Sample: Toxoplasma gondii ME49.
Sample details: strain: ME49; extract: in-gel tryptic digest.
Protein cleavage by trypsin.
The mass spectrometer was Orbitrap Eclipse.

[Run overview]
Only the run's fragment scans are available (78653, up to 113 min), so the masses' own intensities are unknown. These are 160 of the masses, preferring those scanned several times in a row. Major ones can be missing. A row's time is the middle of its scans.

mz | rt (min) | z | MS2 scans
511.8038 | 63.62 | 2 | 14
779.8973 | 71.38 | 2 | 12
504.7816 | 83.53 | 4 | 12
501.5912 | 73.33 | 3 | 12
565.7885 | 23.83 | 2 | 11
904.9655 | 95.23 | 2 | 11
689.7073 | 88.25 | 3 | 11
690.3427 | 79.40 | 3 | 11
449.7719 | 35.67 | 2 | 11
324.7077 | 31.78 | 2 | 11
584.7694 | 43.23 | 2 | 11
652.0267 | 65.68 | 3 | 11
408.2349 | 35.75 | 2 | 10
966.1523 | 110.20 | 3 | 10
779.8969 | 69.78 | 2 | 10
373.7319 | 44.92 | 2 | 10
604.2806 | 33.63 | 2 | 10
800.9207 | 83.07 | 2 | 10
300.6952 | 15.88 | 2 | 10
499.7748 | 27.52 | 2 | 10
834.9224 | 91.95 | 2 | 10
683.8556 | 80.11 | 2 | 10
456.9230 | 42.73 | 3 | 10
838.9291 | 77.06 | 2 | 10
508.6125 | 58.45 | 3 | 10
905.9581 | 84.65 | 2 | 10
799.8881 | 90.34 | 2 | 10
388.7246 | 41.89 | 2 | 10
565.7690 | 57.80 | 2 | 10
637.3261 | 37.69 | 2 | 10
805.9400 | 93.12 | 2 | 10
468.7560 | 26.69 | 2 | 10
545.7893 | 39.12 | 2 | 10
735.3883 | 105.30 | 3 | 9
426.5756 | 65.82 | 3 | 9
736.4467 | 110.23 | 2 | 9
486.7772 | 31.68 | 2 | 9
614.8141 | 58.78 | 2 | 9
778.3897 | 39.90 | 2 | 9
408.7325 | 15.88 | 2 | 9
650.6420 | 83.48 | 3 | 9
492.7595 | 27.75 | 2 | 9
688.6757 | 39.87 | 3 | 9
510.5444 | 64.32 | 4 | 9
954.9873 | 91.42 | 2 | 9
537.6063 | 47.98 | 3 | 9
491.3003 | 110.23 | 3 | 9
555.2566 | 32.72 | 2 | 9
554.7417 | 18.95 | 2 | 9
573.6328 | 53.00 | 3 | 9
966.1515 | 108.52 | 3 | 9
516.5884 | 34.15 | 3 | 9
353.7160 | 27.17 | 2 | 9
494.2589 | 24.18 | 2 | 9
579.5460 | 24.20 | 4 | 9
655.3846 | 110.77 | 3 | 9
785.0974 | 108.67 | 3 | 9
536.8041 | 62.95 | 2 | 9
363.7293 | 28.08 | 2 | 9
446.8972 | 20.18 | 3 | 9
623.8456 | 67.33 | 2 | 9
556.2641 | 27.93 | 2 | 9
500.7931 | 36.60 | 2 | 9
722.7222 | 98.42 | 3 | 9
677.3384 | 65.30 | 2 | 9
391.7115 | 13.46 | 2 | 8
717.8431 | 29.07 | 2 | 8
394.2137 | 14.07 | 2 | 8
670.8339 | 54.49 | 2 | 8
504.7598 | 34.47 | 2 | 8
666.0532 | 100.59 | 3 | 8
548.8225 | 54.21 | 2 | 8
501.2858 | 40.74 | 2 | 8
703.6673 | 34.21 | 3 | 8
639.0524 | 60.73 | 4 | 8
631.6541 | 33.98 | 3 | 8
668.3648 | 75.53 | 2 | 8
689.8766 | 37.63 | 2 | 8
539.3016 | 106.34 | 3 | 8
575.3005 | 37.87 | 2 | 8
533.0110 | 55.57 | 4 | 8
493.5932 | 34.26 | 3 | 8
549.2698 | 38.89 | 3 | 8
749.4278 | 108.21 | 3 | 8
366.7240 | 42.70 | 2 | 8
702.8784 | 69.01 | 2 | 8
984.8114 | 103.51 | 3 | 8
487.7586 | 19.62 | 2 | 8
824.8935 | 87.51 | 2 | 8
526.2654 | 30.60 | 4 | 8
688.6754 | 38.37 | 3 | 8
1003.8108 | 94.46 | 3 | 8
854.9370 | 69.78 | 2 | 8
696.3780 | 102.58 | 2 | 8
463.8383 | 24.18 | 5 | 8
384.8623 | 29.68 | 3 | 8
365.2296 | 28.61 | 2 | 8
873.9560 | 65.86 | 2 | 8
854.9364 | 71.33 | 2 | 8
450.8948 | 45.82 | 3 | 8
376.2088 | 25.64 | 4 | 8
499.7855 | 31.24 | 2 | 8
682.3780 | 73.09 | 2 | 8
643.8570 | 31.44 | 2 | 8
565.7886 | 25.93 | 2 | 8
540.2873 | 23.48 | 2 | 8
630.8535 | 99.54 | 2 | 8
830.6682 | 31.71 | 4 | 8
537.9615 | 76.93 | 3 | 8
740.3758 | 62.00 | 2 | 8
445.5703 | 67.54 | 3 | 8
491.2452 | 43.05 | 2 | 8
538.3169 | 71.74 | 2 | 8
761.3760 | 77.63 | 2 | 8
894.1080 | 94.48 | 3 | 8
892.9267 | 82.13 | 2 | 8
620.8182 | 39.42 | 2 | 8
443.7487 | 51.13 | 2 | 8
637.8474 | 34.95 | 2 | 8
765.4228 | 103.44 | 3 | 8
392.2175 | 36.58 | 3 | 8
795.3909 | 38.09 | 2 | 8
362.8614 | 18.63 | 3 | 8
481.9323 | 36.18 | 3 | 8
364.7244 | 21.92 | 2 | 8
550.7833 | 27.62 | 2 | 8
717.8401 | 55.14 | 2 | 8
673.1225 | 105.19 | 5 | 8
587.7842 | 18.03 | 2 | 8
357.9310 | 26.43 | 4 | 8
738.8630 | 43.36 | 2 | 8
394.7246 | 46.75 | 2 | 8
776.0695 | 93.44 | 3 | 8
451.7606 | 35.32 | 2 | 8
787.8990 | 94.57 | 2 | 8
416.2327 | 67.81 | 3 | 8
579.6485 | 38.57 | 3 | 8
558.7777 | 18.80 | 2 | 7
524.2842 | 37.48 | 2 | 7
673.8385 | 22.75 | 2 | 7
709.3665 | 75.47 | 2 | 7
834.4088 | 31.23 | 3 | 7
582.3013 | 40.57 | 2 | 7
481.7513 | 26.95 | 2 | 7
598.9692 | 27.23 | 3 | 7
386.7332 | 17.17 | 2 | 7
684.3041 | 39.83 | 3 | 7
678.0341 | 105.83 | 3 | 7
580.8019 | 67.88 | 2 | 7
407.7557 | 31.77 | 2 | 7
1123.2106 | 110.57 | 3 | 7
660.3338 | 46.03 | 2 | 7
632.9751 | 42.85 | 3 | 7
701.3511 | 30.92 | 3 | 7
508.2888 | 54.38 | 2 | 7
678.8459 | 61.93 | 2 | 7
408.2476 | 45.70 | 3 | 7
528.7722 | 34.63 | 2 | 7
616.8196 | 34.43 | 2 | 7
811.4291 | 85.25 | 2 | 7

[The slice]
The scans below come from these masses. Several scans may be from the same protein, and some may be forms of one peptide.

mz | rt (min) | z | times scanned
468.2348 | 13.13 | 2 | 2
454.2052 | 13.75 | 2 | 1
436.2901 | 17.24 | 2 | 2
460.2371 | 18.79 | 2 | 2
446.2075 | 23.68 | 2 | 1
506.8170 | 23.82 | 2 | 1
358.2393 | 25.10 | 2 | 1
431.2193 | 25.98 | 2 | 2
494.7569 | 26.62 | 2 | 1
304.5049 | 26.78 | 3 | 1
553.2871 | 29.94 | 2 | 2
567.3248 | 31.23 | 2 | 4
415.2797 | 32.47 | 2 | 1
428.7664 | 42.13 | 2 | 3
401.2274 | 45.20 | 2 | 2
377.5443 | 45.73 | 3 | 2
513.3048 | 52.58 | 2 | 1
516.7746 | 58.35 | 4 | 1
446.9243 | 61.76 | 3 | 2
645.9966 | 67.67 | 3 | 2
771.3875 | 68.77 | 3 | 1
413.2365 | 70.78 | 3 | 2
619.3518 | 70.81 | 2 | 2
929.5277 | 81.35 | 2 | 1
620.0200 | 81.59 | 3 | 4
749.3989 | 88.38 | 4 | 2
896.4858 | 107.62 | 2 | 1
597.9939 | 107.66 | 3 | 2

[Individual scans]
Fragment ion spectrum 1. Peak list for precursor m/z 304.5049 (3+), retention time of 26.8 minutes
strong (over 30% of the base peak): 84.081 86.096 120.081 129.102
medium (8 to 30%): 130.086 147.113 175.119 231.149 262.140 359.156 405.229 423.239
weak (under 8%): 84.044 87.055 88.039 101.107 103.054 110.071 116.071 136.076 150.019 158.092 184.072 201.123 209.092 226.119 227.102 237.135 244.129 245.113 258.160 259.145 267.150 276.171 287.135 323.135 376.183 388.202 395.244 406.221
Fragment matches:
- y1 +K, 147.113
- y2 +D, 262.140
- y3 +N, 376.183
- b2 +KF, 276.171
- b3 +F, 423.239
- y1-H2O, 129.102
- y1-NH3, 130.086
- y2-H2O, 244.129
- y2-NH3, 245.113
- y3-NH3, 359.156
- b2-H2O, 258.160
- b2-NH3, 259.145
- b3-H2O, 405.229
- a1, 101.107
- a3, 395.244
- K-NH3 immonium, 84.081
- L/I immonium, 86.096
- N immonium, 87.055
- D immonium, 88.039
- F immonium, 120.081
Peptide call: KFFLNDK - near certain

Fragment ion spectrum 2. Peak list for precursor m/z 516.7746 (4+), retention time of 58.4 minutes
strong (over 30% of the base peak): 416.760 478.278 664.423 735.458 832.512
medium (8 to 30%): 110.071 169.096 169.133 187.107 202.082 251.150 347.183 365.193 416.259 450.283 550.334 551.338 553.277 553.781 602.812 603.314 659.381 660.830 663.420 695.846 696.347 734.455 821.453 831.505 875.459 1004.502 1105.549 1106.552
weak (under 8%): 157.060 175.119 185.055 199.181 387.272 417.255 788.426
Fragment matches:
- y3 +NRK, 417.255
- y5 +EL, 659.381
- y6 +E, 788.426
- y7 +S, 875.459
- y8 +E, 1004.502
- y9 +T, 1105.549
- y9^2+, 553.277
- y10^2+ +V, 602.812
- y12^2+ +AD, 695.846
- b2 +HL, 251.150
- b3 +N, 365.193
- b4 +I, 478.278
- b3-H2O, 347.183
- a4, 450.283
- H immonium, 110.071
- y9^2+ isotope, 553.781
- y10^2+ isotope, 603.314
- y9 isotope, 1106.552
Peptide call: HLNIPVADVTESEELNRK - near certain
Apparently also in the isolation window: SNPALYVLR, 2+, precursor 516.80. Ions: y1 175.119, b2 202.082, y3 387.272, y4 550.334, y5 663.420, y6 734.455, y7 831.505

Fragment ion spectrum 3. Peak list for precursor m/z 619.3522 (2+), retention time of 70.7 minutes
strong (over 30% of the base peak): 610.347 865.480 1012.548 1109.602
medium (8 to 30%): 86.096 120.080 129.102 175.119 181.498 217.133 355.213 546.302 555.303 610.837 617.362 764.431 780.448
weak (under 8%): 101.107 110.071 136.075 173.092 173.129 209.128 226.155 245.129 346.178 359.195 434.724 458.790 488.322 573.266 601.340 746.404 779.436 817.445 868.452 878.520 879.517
Fragment matches:
- y1 +R, 175.119
- y4 +LSI, 488.322
- y5 +E, 617.362
- y6 +F, 764.431
- y7 +T, 865.480
- y8 +F, 1012.548
- y9 +P, 1109.602
- y9^2+, 555.303
- b2 +KP, 226.155
- y9-H2O^2+, 546.302
- b2-NH3, 209.128
- b3-H2O, 355.213
- a1, 101.107
- precursor-H2O^2+, 610.347
- precursor-NH3^2+, 610.837
- internal-PF-CO, 217.133
- internal-PF, 245.129
- internal-PFT, 346.178
- L/I immonium, 86.096
- F immonium, 120.080
Peptide call: KPFTFELSIR - near certain

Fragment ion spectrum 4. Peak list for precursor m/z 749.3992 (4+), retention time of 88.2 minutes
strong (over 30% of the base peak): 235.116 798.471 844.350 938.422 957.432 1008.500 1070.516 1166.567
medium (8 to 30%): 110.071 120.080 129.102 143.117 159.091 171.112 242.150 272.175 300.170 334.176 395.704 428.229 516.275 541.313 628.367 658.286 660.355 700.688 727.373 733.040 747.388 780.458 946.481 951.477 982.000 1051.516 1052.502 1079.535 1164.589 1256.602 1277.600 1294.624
Fragment matches:
- y6, 660.355
- y7 +S, 747.388
- y9 +GF, 951.477
- y10 +G, 1008.500
- y11 +A, 1079.535
- y12 +S, 1166.567
- y13 +Q, 1294.624
- y18^2+, 946.481
- y19^2+ +A, 982.000
- y20^3+ +H, 700.688
- y21^3+ +P, 733.040
- b2 +GL, 171.112
- b3 +A, 242.150
- b8, 798.471
- y1-H2O, 129.102
- y13-NH3, 1277.600
- b8-H2O, 780.458
- a2, 143.117
- internal-PH, 235.116
- H immonium, 110.071
- F immonium, 120.080
Peptide call: GLASLLKDPHAFVTHLQSAGGFSPTDTVK - very likely

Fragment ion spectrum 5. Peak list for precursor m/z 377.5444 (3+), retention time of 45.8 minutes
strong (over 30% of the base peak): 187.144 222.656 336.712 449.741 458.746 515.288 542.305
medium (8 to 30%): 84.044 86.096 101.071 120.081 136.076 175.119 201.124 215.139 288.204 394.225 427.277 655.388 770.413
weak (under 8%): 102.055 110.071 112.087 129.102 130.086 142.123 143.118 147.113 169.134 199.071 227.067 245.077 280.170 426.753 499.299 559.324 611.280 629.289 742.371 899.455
Fragment matches:
- y1 +R, 175.119
- y2 +L, 288.204
- y3^2+ +R, 222.656
- y4^2+ +D, 280.170
- y5^2+ +L, 336.712
- y6^2+ +D, 394.225
- y7^2+ +E, 458.746
- y8^2+ +L, 515.288
- b2 +TL, 215.139
- y3-NH3, 427.277
- y4-NH3, 542.305
- y5-NH3, 655.388
- y6-NH3, 770.413
- y7-NH3, 899.455
- y7-H2O^2+, 449.741
- a2, 187.144
- internal-ED-H2O, 227.067
- internal-ED, 245.077
- E-H2O immonium, 84.044
- L/I immonium, 86.096
- E immonium, 102.055
- R-NH3 immonium, 112.087
Peptide call: TLEDLDRLR - near certain

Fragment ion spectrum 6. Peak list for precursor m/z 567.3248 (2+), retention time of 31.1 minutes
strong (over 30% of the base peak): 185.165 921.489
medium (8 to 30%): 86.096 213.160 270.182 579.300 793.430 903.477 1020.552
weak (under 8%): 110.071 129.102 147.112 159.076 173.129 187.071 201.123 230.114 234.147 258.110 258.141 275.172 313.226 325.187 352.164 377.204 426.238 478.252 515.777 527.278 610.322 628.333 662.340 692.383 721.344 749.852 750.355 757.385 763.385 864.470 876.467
Fragment matches:
- y1 +K, 147.112
- y3 +TE, 377.204
- y4 +T, 478.252
- y5 +T, 579.300
- y6 +I, 692.383
- y7 +T, 793.430
- y8 +A, 864.470
- y9 +G, 921.489
- y10 +V, 1020.552
- b2 +LV, 213.160
- b3 +G, 270.182
- y1-H2O, 129.102
- y2-H2O, 258.141
- y9-H2O, 903.477
- a2, 185.165
- internal-GAT, 230.114
- L/I immonium, 86.096
Peptide call: LVGATITTTEK - near certain
Apparently also in the isolation window: AGELTADEISK, 2+, precursor 567.29. Ions: y2 234.147, b3 258.110, y6 662.340, y7 763.385, y8 876.467

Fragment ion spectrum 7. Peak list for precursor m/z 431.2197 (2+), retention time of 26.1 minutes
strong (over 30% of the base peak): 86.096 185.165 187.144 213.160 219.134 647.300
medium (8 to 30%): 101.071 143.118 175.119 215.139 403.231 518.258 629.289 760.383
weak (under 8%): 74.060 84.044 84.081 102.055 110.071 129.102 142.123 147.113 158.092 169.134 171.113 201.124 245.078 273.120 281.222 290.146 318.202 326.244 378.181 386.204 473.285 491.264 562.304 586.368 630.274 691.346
Fragment matches:
- y1 +R, 175.119
- y2 +D, 290.146
- y3 +L, 403.231
- y4 +D, 518.258
- y5 +E, 647.300
- y6 +L, 760.383
- b2 +TL, 215.139
- y1-NH3, 158.092
- y2-NH3, 273.120
- y3-NH3, 386.204
- y5-H2O, 629.289
- y5-NH3, 630.274
- a1, 74.060
- a2, 187.144
- internal-ED, 245.078
- E-H2O immonium, 84.044
- L/I immonium, 86.096
- E immonium, 102.055
Peptide call: TLEDLDR - near certain

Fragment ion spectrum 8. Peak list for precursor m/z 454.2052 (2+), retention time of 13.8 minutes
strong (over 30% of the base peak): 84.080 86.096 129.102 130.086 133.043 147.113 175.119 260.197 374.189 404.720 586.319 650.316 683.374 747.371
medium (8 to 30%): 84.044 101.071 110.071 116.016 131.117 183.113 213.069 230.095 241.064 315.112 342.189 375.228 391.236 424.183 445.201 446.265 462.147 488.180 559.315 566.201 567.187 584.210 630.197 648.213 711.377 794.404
Fragment matches:
- y1 +K, 147.113
- y2 +L, 260.197
- y3 +D, 375.228
- y4 +A, 446.265
- y6 +GM(ox), 650.316
- y7 +P, 747.371
- y7^2+, 374.189
- b3 +C(cam)PG, 315.112
- b4 +M(ox), 462.147
- b6 +AD, 648.213
- y1-H2O, 129.102
- y1-NH3, 130.086
- y6-CH4SO, 586.319
- y7-CH4SO, 683.374
- y7-CH4SO^2+, 342.189
- b6-CH4SO, 584.210
- b6-H2O, 630.197
- a1, 133.043
- a2, 230.095
- precursor-H2O^2+, 445.201
- internal-PGM(ox)AD, 488.180
- K-NH3 immonium, 84.080
- L/I immonium, 86.096
Peptide call: C(cam)PGM(ox)ADLK - near certain

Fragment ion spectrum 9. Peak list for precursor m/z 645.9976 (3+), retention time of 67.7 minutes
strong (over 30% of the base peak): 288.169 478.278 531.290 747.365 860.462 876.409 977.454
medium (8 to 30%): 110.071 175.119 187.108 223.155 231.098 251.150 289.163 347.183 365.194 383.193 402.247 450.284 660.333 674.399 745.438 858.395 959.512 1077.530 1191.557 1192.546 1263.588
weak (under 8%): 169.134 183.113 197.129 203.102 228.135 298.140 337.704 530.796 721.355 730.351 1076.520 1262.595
Relative to scan 2, this peptide measures about 128.10 Da lighter. Recurring here: that scan's b2, b3 and b4. Moved by the same mass: scan 2's y3 to 289.163 (y2 here), y5 to 531.290 (y4 here), y6 to 660.333 (y5 here), y7 to 747.365 (y6 here), y8 to 876.409 (y7 here).
Fragment matches:
- y1 +R, 175.119
- y2 +N, 289.163
- y3 +L, 402.247
- y4 +E, 531.290
- y5 +E, 660.333
- y6 +S, 747.365
- y7 +E, 876.409
- y8 +T, 977.454
- y9 +V, 1076.520
- y10 +D, 1191.557
- y11 +A, 1262.595
- b2 +HL, 251.150
- b3 +N, 365.194
- b4 +I, 478.278
- b5^2+ +P, 288.169
- b6 +V, 674.399
- b6^2+, 337.704
- b7 +A, 745.438
- b8 +D, 860.462
- b10^2+ +VT, 530.796
- y7-H2O, 858.395
- b3-H2O, 347.183
- a2, 223.155
- a4, 450.284
- internal-PV-CO, 169.134
- internal-PV, 197.129
- internal-TE-CO, 203.102
- internal-LN, 228.135
- internal-TE, 231.098
- internal-PVAD, 383.193
- H immonium, 110.071
- y9 isotope, 1077.530
- y11 isotope, 1263.588
Peptide call: HLNIPVADVTESEELNR - near certain

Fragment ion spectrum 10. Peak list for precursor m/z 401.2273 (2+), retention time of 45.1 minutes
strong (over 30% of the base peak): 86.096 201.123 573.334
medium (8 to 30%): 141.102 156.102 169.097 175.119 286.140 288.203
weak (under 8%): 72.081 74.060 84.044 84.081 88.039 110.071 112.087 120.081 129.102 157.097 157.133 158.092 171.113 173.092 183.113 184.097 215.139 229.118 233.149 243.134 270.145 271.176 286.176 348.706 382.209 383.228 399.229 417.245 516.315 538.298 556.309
Fragment matches:
- y1 +R, 175.119
- y2 +L, 288.203
- y3 +E, 417.245
- y4 +V, 516.315
- y5 +G, 573.334
- b2 +DI, 229.118
- b3 +G, 286.140
- y1-NH3, 158.092
- y2-NH3, 271.176
- y5-NH3, 556.309
- a1, 88.039
- a2, 201.123
- internal-GV-CO, 129.102
- internal-GV, 157.097
- internal-IG, 171.113
- internal-EL-CO, 215.139
- internal-EL, 243.134
- V immonium, 72.081
- E-H2O immonium, 84.044
- L/I immonium, 86.096
- R-NH3 immonium, 112.087
Peptide call: DIGVELR - near certain

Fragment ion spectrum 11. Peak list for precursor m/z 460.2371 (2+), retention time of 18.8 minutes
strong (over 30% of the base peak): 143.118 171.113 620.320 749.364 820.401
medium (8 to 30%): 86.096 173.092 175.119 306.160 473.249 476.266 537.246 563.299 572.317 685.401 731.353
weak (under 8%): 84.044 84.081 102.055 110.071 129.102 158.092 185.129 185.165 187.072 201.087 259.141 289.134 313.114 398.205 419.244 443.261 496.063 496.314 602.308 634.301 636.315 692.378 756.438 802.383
Fragment matches:
- y1 +R, 175.119
- y2 +M, 306.160
- y3 +I, 419.244
- y4 +G, 476.266
- y5 +S, 563.299
- y6 +G, 620.320
- y7 +E, 749.364
- y8 +A, 820.401
- b2 +VA, 171.113
- y1-NH3, 158.092
- y2-NH3, 289.134
- y6-H2O, 602.308
- y7-H2O, 731.353
- y8-H2O, 802.383
- a2, 143.118
- internal-AE-CO, 173.092
- internal-EG, 187.072
- internal-AE, 201.087
- E-H2O immonium, 84.044
- L/I immonium, 86.096
- E immonium, 102.055
Peptide call: VAEGSGIMR - near certain

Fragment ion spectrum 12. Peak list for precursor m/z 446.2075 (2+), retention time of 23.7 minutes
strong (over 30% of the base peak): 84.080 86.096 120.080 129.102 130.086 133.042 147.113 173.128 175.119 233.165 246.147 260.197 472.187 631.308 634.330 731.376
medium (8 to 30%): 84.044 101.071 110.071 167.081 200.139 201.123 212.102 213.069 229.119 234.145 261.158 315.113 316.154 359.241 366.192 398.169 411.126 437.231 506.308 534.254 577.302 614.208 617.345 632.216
Compared with scan 8, the neutral mass is about 16.00 Da lighter. Recurring here: that scan's b3, y1 and y2. Shifted by that mass, divided by the ion's charge: that scan's b6 to 632.216, y7 to 731.376, y7^2+ to 366.192.
Fragment matches:
- y1 +K, 147.113
- y2 +L, 260.197
- y5 +MAD, 577.302
- y7 +PG, 731.376
- y7^2+, 366.192
- b3 +C(cam)PG, 315.113
- b6 +MAD, 632.216
- y1-H2O, 129.102
- y1-NH3, 130.086
- b6-H2O, 614.208
- a1, 133.042
- internal-DL-CO, 201.123
- internal-DL, 229.119
- internal-PGMAD, 472.187
- K-NH3 immonium, 84.080
- L/I immonium, 86.096
Peptide call: C(cam)PGMADLK - near certain

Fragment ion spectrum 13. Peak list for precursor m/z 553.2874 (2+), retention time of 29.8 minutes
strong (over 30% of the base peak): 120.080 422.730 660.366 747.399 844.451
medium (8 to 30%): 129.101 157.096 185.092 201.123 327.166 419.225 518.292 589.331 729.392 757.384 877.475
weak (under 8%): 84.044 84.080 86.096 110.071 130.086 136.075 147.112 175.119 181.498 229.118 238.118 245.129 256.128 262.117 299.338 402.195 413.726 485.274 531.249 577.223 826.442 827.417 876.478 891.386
Fragment matches:
- y1 +K, 147.112
- y4 +NGT, 419.225
- y5 +V, 518.292
- y6 +A, 589.331
- y7 +A, 660.366
- y8 +S, 747.399
- y9 +P, 844.451
- y9^2+, 422.730
- b3 +GGF, 262.117
- y1-H2O, 129.101
- y1-NH3, 130.086
- y4-NH3, 402.195
- y8-H2O, 729.392
- y9-H2O, 826.442
- y9-NH3, 827.417
- y9-H2O^2+, 413.726
- internal-PS-CO, 157.096
- internal-PS, 185.092
- internal-PSA-H2O, 238.118
- internal-FP, 245.129
- internal-PSA, 256.128
- internal-PSAA, 327.166
- K-NH3 immonium, 84.080
- F immonium, 120.080
Peptide call: GGFPSAAVNGTK - near certain

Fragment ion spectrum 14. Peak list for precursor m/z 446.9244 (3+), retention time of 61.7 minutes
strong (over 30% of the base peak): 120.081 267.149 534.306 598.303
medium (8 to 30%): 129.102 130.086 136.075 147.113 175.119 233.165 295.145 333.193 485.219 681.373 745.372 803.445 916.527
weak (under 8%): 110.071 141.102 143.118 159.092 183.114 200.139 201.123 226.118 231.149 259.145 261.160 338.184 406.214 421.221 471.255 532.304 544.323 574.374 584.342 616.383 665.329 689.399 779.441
Relative to scan 1, this peptide measures about 427.26 Da heavier. The peaks in common include that scan's y1. Shifted by that mass: scan 1's y2 to 689.399 (y5 here), y3 to 803.445 (y6 here).
Fragment matches:
- y1 +K, 147.113
- y2 +W, 333.193
- y4 +KL, 574.374
- y5 +D, 689.399
- y6 +N, 803.445
- y7 +L, 916.527
- y8^2+ +F, 532.304
- y1-H2O, 129.102
- y1-NH3, 130.086
- b2-NH3, 259.145
- b3-NH3, 406.214
- internal-LNDK, 471.255
- F immonium, 120.081
- W immonium, 159.092
Peptide call: KFFLNDKLWK - near certain

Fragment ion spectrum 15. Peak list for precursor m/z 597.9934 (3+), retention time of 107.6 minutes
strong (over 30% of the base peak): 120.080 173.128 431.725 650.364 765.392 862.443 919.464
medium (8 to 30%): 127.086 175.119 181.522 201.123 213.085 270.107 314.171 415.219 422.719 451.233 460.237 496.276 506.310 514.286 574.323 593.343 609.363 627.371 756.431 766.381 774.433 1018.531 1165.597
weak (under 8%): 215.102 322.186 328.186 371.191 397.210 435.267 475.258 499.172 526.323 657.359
Fragment matches:
- y1 +R, 175.119
- y2 +F, 322.186
- y3 +L, 435.267
- y4 +A, 506.310
- y5 +S, 593.343
- y6 +G, 650.364
- y7 +D, 765.392
- y8 +P, 862.443
- y8^2+, 431.725
- y9 +G, 919.464
- y9^2+, 460.237
- y10 +V, 1018.531
- y11 +F, 1165.597
- b2 +TV, 201.123
- b4 +VD, 415.219
- b5 +V, 514.286
- b6 +I, 627.371
- b7 +F, 774.433
- y8-H2O^2+, 422.719
- y9-H2O^2+, 451.233
- b4-H2O, 397.210
- b5-H2O, 496.276
- b6-H2O, 609.363
- b7-H2O, 756.431
- a2, 173.128
- internal-PD, 213.085
- internal-VD, 215.102
- internal-GPD, 270.107
- internal-VVD, 314.171
- internal-DVI, 328.186
- internal-DVIF, 475.258
- F immonium, 120.080
Peptide call: TVVDVIFVGPDGSALFR - near certain

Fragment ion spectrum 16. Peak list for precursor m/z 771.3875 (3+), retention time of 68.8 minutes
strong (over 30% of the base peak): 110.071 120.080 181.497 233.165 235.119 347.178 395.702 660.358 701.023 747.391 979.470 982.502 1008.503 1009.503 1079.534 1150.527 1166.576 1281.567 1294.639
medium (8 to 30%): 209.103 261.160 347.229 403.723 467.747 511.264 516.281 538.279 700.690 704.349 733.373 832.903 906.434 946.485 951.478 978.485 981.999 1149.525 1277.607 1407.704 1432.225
Compared with scan 4, the neutral mass is about 682.43 Da lighter. Recurring here: scan 4's y9, y10, y11, y12, y13, y18^2+, y19^2+ and y20^3+.
Fragment matches:
- y3 +TVK, 347.229
- y6 +PTD, 660.358
- y7 +S, 747.391
- y9 +GF, 951.478
- y10 +G, 1008.503
- y11 +A, 1079.534
- y12 +S, 1166.576
- y13 +Q, 1294.639
- y14 +L, 1407.704
- y14^2+, 704.349
- y18^2+, 946.485
- y19^2+ +A, 981.999
- y20^3+ +H, 700.690
- y12-NH3, 1149.525
- y13-NH3, 1277.607
- H immonium, 110.071
- F immonium, 120.080
- y20^3+ isotope, 701.023
- y19^2+ isotope, 982.502
- y10 isotope, 1009.503
Peptide call: DPHAFVTHLQSAGGFSPTDTVK - very likely

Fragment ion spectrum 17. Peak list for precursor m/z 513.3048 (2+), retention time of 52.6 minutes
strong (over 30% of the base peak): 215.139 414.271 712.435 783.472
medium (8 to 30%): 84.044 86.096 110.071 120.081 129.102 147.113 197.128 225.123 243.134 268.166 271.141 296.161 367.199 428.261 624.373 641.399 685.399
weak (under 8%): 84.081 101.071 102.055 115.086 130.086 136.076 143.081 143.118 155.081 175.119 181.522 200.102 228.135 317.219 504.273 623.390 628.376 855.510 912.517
Fragment matches:
- y1 +K, 147.113
- y3 +GL, 317.219
- y4 +P, 414.271
- y6 +QV, 641.399
- y7 +A, 712.435
- y8 +A, 783.472
- b2 +EL, 243.134
- y1-H2O, 129.102
- y1-NH3, 130.086
- y6-NH3, 624.373
- b2-H2O, 225.123
- b3-H2O, 296.161
- b4-H2O, 367.199
- a1, 102.055
- a2, 215.139
- internal-AA-CO, 115.086
- internal-AA, 143.081
- internal-PG, 155.081
- internal-VP, 197.128
- internal-AQ, 200.102
- internal-QV, 228.135
- internal-PGL, 268.166
- internal-AAQ, 271.141
- E-H2O immonium, 84.044
- K-NH3 immonium, 84.081
- L/I immonium, 86.096
- Q immonium, 101.071
Peptide call: ELAAQVPGLK - near certain

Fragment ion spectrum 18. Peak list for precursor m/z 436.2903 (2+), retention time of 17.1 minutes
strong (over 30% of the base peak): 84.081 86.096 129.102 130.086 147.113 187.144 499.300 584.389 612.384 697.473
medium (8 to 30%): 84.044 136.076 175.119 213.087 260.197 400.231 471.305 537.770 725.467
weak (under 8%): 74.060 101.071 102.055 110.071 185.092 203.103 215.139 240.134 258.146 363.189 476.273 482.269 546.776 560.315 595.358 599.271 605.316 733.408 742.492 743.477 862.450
Fragment matches:
- y1 +K, 147.113
- y2 +L, 260.197
- b4, 400.231
- b5 +V, 499.300
- b6 +L, 612.384
- b7 +L, 725.467
- y1-H2O, 129.102
- y1-NH3, 130.086
- b5-NH3, 482.269
- b6-NH3, 595.358
- a5, 471.305
- a6, 584.389
- a7, 697.473
- T immonium, 74.060
- K-NH3 immonium, 84.081
- L/I immonium, 86.096
Peptide call: RTAAVLLK - likely
Apparently also in the isolation window: TIETEKELSEK, 3+, precursor 436.23. Ions: b2 215.139, y3 363.189, y4 476.273, y5 605.316, y6 733.408, y7 862.450

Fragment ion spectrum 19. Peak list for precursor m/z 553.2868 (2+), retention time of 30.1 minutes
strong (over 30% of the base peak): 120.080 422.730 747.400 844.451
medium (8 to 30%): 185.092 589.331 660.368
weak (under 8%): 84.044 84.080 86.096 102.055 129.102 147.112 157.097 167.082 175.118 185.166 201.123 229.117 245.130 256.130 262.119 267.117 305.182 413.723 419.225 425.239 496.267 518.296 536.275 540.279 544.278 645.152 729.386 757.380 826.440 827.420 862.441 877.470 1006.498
Same precursor as scan 13 and at about the same time. Recurring here: scan 13's y1, y4, y5, y6, y7, y8, y9 and y9^2+.
Fragment matches:
- y1 +K, 147.112
- y3 +GT, 305.182
- y4 +N, 419.225
- y5 +V, 518.296
- y6 +A, 589.331
- y7 +A, 660.368
- y8 +S, 747.400
- y9 +P, 844.451
- y9^2+, 422.730
- y10^2+ +F, 496.267
- b3 +GGF, 262.119
- y1-H2O, 129.102
- y8-H2O, 729.386
- y9-H2O, 826.440
- y9-NH3, 827.420
- y9-H2O^2+, 413.723
- precursor-H2O^2+, 544.278
- internal-PS-CO, 157.097
- internal-PS-H2O, 167.082
- internal-PS, 185.092
- internal-FP, 245.130
- internal-PSA, 256.130
- internal-PSAAVN, 540.279
- K-NH3 immonium, 84.080
- F immonium, 120.080
Peptide call: GGFPSAAVNGTK - near certain

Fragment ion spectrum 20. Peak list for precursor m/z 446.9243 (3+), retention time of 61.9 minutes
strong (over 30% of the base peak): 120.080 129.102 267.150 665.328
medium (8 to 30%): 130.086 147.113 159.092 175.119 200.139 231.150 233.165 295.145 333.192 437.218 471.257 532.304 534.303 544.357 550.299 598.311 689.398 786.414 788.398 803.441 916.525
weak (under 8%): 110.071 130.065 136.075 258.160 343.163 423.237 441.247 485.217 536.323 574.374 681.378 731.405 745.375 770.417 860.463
The same precursor as scan 14 and at about the same time. Shared peaks include scan 14's y1, y2, y4, y5, y6, y7 and y8^2+.
Fragment matches:
- y1 +K, 147.113
- y2 +W, 333.192
- y4 +KL, 574.374
- y5 +D, 689.398
- y6 +N, 803.441
- y7 +L, 916.525
- y8^2+ +F, 532.304
- b3 +KFF, 423.237
- b4 +L, 536.323
- y1-H2O, 129.102
- y1-NH3, 130.086
- y6-NH3, 786.414
- b2-H2O, 258.160
- precursor-NH3^3+, 441.247
- internal-FF-CO, 267.150
- internal-FF, 295.145
- internal-LND, 343.163
- internal-LNDK, 471.257
- F immonium, 120.080
- W immonium, 159.092
Peptide call: KFFLNDKLWK - near certain

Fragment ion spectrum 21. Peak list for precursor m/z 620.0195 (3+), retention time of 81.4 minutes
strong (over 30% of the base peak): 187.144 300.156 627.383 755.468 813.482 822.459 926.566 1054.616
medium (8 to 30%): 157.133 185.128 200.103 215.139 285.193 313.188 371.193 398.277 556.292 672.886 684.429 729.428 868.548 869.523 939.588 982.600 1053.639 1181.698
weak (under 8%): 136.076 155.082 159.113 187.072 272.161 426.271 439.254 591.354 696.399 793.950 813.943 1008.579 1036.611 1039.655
Fragment matches:
- y5, 627.383
- y7 +NK, 869.523
- y8 +L, 982.600
- y9 +A, 1053.639
- y10 +Q, 1181.698
- y10^2+, 591.354
- y11^2+ +Y, 672.886
- y12^2+ +L, 729.428
- y13^2+ +E, 793.950
- y14^2+ +G, 822.459
- b2 +TL, 215.139
- b3 +G, 272.161
- y9-NH3, 1036.611
- y14-NH3^2+, 813.943
- a2, 187.144
- internal-AL-CO, 157.133
- internal-AL, 185.128
- internal-GE, 187.072
- internal-QA, 200.103
- internal-LGE, 300.156
- internal-QAL, 313.188
- Y immonium, 136.076
Peptide call: TLGELYQALNKPEIIR - near certain

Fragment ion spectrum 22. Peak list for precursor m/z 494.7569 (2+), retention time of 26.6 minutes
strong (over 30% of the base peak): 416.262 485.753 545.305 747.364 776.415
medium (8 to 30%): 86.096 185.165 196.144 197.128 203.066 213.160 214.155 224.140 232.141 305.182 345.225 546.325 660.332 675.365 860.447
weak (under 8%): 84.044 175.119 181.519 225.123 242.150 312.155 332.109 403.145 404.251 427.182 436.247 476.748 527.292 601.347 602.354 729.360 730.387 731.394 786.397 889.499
Fragment matches:
- y1 +R, 175.119
- y2 +G, 232.141
- y3 +L, 345.225
- y4 +A, 416.262
- y5 +E, 545.305
- y6 +D, 660.332
- y7 +S, 747.364
- y8 +L, 860.447
- b2 +QL, 242.150
- y5-H2O, 527.292
- y7-H2O, 729.360
- b2-H2O, 224.140
- b2-NH3, 225.123
- b3-NH3, 312.155
- b4-NH3, 427.182
- a2, 214.155
- precursor-H2O^2+, 485.753
- internal-SD, 203.066
- internal-SDE, 332.109
- internal-SDEA, 403.145
- E-H2O immonium, 84.044
- L/I immonium, 86.096
Peptide call: QLSDEALGR - near certain

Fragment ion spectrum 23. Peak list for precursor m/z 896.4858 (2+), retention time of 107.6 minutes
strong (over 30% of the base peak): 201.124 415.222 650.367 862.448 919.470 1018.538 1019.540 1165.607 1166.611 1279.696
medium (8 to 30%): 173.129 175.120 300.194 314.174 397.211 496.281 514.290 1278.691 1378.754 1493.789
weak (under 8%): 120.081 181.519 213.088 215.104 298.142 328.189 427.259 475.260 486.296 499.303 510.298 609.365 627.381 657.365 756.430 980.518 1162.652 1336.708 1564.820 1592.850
Same neutral mass as scan 15, at another charge and at about the same time. Recurring here: scan 15's b5, b6, y1, y6, y8, y9, y10 and y11.
Fragment matches:
- y1 +R, 175.120
- y6, 650.367
- y8 +PD, 862.448
- y9 +G, 919.470
- y10 +V, 1018.538
- y11 +F, 1165.607
- y12 +I, 1278.691
- b2 +TV, 201.124
- b3 +V, 300.194
- b4 +D, 415.222
- b5 +V, 514.290
- b6 +I, 627.381
- b4-H2O, 397.211
- b5-H2O, 496.281
- b6-H2O, 609.365
- b7-H2O, 756.430
- a2, 173.129
- a5, 486.296
- internal-PD, 213.088
- internal-VD, 215.104
- internal-VVD, 314.174
- internal-DVI, 328.189
- internal-VDVI, 427.259
- internal-DVIF, 475.260
- F immonium, 120.081
- y10 isotope, 1019.540
Peptide call: TVVDVIFVGPDGSALFR - near certain

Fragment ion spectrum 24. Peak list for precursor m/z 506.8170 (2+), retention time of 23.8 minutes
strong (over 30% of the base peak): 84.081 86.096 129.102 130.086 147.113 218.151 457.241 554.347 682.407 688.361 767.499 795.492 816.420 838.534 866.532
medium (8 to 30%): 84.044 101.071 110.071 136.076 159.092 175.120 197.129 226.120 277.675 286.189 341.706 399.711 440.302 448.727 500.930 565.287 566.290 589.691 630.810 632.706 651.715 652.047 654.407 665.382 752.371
Fragment matches:
- y1 +K, 147.113
- y2 +A, 218.151
- b4, 440.302
- b5 +N, 554.347
- b5^2+, 277.675
- b6 +Q, 682.407
- b6^2+, 341.706
- b7 +L, 795.492
- b8 +A, 866.532
- y1-H2O, 129.102
- y1-NH3, 130.086
- b6-NH3, 665.382
- a6, 654.407
- a7, 767.499
- a8, 838.534
- Q-NH3 immonium, 84.044
- K-NH3 immonium, 84.081
- L/I immonium, 86.096
- Q immonium, 101.071
Peptide call: RGLINQLAK - near certain

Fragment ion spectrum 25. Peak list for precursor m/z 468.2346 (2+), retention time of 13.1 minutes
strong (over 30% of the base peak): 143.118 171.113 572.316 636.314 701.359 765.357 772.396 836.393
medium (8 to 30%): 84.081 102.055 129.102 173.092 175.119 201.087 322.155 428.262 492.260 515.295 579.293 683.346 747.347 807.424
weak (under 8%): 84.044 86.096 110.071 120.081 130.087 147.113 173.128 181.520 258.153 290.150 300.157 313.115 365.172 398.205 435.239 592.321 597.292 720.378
Compared with scan 11, the neutral mass is about 16.00 Da heavier. Shared peaks include that scan's b2 and y1. Shifted by that mass: scan 11's y2 to 322.155, y3 to 435.239, y4 to 492.260, y5 to 579.293, y6 to 636.314.
Fragment matches:
- y1 +R, 175.119
- y2 +M(ox), 322.155
- y3 +I, 435.239
- y4 +G, 492.260
- y5 +S, 579.293
- y5^2+, 290.150
- y6 +G, 636.314
- y7 +E, 765.357
- y8 +A, 836.393
- b2 +VA, 171.113
- b3 +E, 300.157
- y4-CH4SO, 428.262
- y5-CH4SO, 515.295
- y6-CH4SO, 572.316
- y7-CH4SO, 701.359
- y7-H2O, 747.347
- y8-CH4SO, 772.396
- a2, 143.118
- internal-AE-CO, 173.092
- internal-AE, 201.087
- E-H2O immonium, 84.044
- L/I immonium, 86.096
- E immonium, 102.055
Peptide call: VAEGSGIM(ox)R - near certain

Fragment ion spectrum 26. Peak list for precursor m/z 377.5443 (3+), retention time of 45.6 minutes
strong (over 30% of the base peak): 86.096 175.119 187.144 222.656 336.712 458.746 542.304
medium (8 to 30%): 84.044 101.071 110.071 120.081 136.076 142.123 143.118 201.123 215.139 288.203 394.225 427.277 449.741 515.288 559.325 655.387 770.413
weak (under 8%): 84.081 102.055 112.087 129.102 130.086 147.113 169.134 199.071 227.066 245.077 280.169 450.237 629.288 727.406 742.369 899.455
The same precursor as scan 5 and at about the same time. Shared peaks include scan 5's y1, y2, y3^2+, y4^2+, y5^2+, y6^2+, y7^2+ and y8^2+.
Fragment matches:
- y1 +R, 175.119
- y2 +L, 288.203
- y3^2+ +R, 222.656
- y4^2+ +D, 280.169
- y5^2+ +L, 336.712
- y6^2+ +D, 394.225
- y7^2+ +E, 458.746
- y8^2+ +L, 515.288
- b2 +TL, 215.139
- y3-NH3, 427.277
- y4-NH3, 542.304
- y5-NH3, 655.387
- y6-NH3, 770.413
- y7-NH3, 899.455
- y7-H2O^2+, 449.741
- y7-NH3^2+, 450.237
- a2, 187.144
- internal-ED-H2O, 227.066
- internal-ED, 245.077
- E-H2O immonium, 84.044
- L/I immonium, 86.096
- E immonium, 102.055
- R-NH3 immonium, 112.087
Peptide call: TLEDLDRLR - near certain

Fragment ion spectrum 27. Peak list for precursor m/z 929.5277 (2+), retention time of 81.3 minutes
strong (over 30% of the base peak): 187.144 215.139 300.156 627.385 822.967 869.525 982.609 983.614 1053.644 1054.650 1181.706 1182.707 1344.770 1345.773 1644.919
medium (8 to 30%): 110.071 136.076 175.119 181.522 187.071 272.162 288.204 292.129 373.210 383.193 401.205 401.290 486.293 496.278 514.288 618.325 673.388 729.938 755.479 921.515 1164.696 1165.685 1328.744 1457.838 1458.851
The same neutral mass as scan 21, in a different charge state and at about the same time. Recurring here: scan 21's b2, b3, y5, y7, y8, y9 and y10.
Fragment matches:
- y1 +R, 175.119
- y2 +I, 288.204
- y3 +I, 401.290
- y5 +PE, 627.385
- y6 +K, 755.479
- y7 +N, 869.525
- y8 +L, 982.609
- y9 +A, 1053.644
- y10 +Q, 1181.706
- y11 +Y, 1344.770
- y12 +L, 1457.838
- b2 +TL, 215.139
- b3 +G, 272.162
- b4 +E, 401.205
- b5 +L, 514.288
- b4-H2O, 383.193
- b5-H2O, 496.278
- a2, 187.144
- a4, 373.210
- a5, 486.293
- internal-GE, 187.071
- internal-YQ, 292.129
- internal-LGE, 300.156
- Y immonium, 136.076
- y8 isotope, 983.614
- y9 isotope, 1054.650
Peptide call: TLGELYQALNKPEIIR - near certain

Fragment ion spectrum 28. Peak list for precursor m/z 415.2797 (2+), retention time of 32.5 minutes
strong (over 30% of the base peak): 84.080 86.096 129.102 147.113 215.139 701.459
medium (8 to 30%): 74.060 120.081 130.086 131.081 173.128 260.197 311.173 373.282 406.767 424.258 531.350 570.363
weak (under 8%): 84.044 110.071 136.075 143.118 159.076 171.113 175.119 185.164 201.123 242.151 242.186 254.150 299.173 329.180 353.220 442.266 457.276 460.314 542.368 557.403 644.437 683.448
Fragment matches:
- y1 +K, 147.113
- y2 +L, 260.197
- y3 +L, 373.282
- y4 +S, 460.314
- y5 +A, 531.350
- y6 +L, 644.437
- y7 +G, 701.459
- b5, 457.276
- b6 +L, 570.363
- b7 +L, 683.448
- y1-H2O, 129.102
- y1-NH3, 130.086
- y2-H2O, 242.186
- b4-NH3, 353.220
- a6, 542.368
- precursor-NH3^2+, 406.767
- internal-GLA, 242.151
- internal-GLAS, 329.180
- K-NH3 immonium, 84.080
- L/I immonium, 86.096
Peptide call: KGLASLLK - near certain

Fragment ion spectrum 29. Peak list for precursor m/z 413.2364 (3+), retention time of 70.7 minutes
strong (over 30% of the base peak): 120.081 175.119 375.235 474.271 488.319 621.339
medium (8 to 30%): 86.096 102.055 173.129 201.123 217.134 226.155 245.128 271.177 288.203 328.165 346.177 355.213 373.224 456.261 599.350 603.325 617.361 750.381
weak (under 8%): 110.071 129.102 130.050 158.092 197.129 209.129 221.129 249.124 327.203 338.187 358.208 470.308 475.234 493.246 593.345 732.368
The same neutral mass as scan 3, in a different charge state and at about the same time. Recurring here: scan 3's b2, y1, y4 and y5.
Fragment matches:
- y1 +R, 175.119
- y2 +I, 288.203
- y3 +S, 375.235
- y4 +L, 488.319
- y5 +E, 617.361
- y8^3+ +FTF, 338.187
- b2 +KP, 226.155
- b3 +F, 373.224
- b4 +T, 474.271
- b5 +F, 621.339
- b6 +E, 750.381
- y1-NH3, 158.092
- y2-NH3, 271.177
- y3-NH3, 358.208
- y4-H2O, 470.308
- y5-H2O, 599.350
- b2-NH3, 209.129
- b3-H2O, 355.213
- b4-H2O, 456.261
- b5-H2O, 603.325
- b6-H2O, 732.368
- a5, 593.345
- internal-LS-CO, 173.129
- internal-LS, 201.123
- internal-PF-CO, 217.134
- internal-FT-CO, 221.129
- internal-PF, 245.128
- internal-FT, 249.124
- internal-PFT-H2O, 328.165
- internal-PFT, 346.177
- internal-PFTF, 493.246
- L/I immonium, 86.096
- E immonium, 102.055
- F immonium, 120.081
Peptide call: KPFTFELSIR - near certain

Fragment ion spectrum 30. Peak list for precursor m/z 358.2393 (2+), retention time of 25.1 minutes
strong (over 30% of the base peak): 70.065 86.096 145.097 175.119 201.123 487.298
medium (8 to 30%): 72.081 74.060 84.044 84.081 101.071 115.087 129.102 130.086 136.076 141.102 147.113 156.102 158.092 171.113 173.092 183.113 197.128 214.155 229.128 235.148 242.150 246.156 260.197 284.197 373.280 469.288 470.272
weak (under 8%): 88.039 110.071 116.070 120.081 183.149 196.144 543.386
Fragment matches:
- y1 +K, 147.113
- y2 +L, 260.197
- y3 +L, 373.280
- y5 +AV, 543.386
- b2 +TA, 173.092
- y1-H2O, 129.102
- y1-NH3, 130.086
- a1, 74.060
- a2, 145.097
- internal-AAV, 242.150
- internal-AVL, 284.197
- V immonium, 72.081
- K-NH3 immonium, 84.081
- L/I immonium, 86.096
Peptide call: TAAVLLK - near certain

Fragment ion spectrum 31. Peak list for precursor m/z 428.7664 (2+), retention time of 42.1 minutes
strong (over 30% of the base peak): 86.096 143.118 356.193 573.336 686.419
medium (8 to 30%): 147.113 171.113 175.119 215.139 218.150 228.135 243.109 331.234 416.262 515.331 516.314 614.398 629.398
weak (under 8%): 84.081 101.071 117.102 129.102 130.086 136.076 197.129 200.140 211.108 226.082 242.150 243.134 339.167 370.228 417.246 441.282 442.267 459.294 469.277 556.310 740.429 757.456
Fragment matches:
- y1 +K, 147.113
- y2 +A, 218.150
- y3 +L, 331.234
- y4 +Q, 459.294
- y5 +N, 573.336
- y6 +I, 686.419
- b2 +GL, 171.113
- y1-H2O, 129.102
- y1-NH3, 130.086
- y2-H2O, 200.140
- y4-H2O, 441.282
- y4-NH3, 442.267
- y5-NH3, 556.310
- a2, 143.118
- internal-QL, 242.150
- internal-NQ, 243.109
- internal-INQ, 356.193
- internal-LINQ, 469.277
- K-NH3 immonium, 84.081
- L/I immonium, 86.096
- Q immonium, 101.071
Peptide call: GLINQLAK - near certain
Apparently also in the isolation window: VQLVLER, 2+, precursor 428.77. Ions: y1 175.119, b2 228.135, y3 417.246, y4 516.314, y5 629.398, y6 757.456

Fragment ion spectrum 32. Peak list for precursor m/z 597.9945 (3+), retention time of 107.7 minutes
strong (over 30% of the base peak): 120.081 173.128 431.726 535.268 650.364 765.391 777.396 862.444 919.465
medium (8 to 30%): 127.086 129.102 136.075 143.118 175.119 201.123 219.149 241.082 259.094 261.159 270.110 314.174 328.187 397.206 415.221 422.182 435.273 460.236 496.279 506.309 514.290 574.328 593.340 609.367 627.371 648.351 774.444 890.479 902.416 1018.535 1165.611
Same precursor as scan 15 and at about the same time. The peaks in common include that scan's y6, y7, y8, y8^2+, y9, y9^2+, y10 and y11.
Fragment matches:
- y1 +R, 175.119
- y3 +LF, 435.273
- y4 +A, 506.309
- y5 +S, 593.340
- y6 +G, 650.364
- y7 +D, 765.391
- y8 +P, 862.444
- y8^2+, 431.726
- y9 +G, 919.465
- y9^2+, 460.236
- y10 +V, 1018.535
- y11 +F, 1165.611
- b2 +TV, 201.123
- b4 +VD, 415.221
- b5 +V, 514.290
- b6 +I, 627.371
- b7 +F, 774.444
- b4-H2O, 397.206
- b5-H2O, 496.279
- b6-H2O, 609.367
- a2, 173.128
- internal-IF, 261.159
- internal-GPD, 270.110
- internal-VVD, 314.174
- internal-DVI, 328.187
- F immonium, 120.081
Peptide call: TVVDVIFVGPDGSALFR - near certain

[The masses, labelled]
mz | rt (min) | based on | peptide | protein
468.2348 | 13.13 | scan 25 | VAEGSGIM(ox)R | RON8
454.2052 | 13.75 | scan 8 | C(cam)PGM(ox)ADLK | RON8
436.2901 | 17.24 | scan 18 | RTAAVLLK (uncertain) | RON8, if the peptide is right
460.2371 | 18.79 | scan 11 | VAEGSGIMR | RON8
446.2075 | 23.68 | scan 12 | C(cam)PGMADLK | RON8
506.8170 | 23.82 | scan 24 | RGLINQLAK | RON8
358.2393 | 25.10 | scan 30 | TAAVLLK | RON8
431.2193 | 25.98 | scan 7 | TLEDLDR | RON8
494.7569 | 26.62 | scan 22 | QLSDEALGR | RON8
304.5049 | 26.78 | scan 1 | KFFLNDK | RON8
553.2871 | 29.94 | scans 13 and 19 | GGFPSAAVNGTK | RON8
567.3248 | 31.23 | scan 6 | LVGATITTTEK | RON8
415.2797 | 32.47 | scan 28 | KGLASLLK | RON8
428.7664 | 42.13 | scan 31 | GLINQLAK | RON8
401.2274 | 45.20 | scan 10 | DIGVELR | RON8
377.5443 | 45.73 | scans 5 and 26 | TLEDLDRLR | RON8
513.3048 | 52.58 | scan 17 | ELAAQVPGLK | RON8
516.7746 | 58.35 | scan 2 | HLNIPVADVTESEELNRK | RON8
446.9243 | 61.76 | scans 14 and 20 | KFFLNDKLWK | RON8
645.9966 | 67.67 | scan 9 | HLNIPVADVTESEELNR | RON8
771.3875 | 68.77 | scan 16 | DPHAFVTHLQSAGGFSPTDTVK | RON8
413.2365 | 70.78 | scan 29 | KPFTFELSIR | RON8
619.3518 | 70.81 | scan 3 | KPFTFELSIR | RON8
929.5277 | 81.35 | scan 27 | TLGELYQALNKPEIIR | RON8
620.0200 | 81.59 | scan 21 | TLGELYQALNKPEIIR | RON8
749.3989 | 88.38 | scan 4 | GLASLLKDPHAFVTHLQSAGGFSPTDTVK | RON8
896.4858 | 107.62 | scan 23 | TVVDVIFVGPDGSALFR | RON8
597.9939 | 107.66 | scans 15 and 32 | TVVDVIFVGPDGSALFR | RON8

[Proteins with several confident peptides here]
- Scans 1, 2, 3, 4, 5, 6, 7, 8, 9, 10, 11, 12, 13, 14, 15, 16, 17, 19, 20, 21, 22, 23, 24, 25, 26, 27, 28, 29, 30, 31 and 32: 22 peptides of Rhoptry neck protein RON8 (RON8, S8F1T4). These scans cover residues 1075-1092, 1106-1114, 1134-1144, 1158-1167, 1171-1180, 1220-1252, 1259-1267, 1280-1291, 1307-1336, 1386-1394, 1449-1464, 1467-1484 and 1506-1512 of its 2980 residues. Scan 18 may belong here too.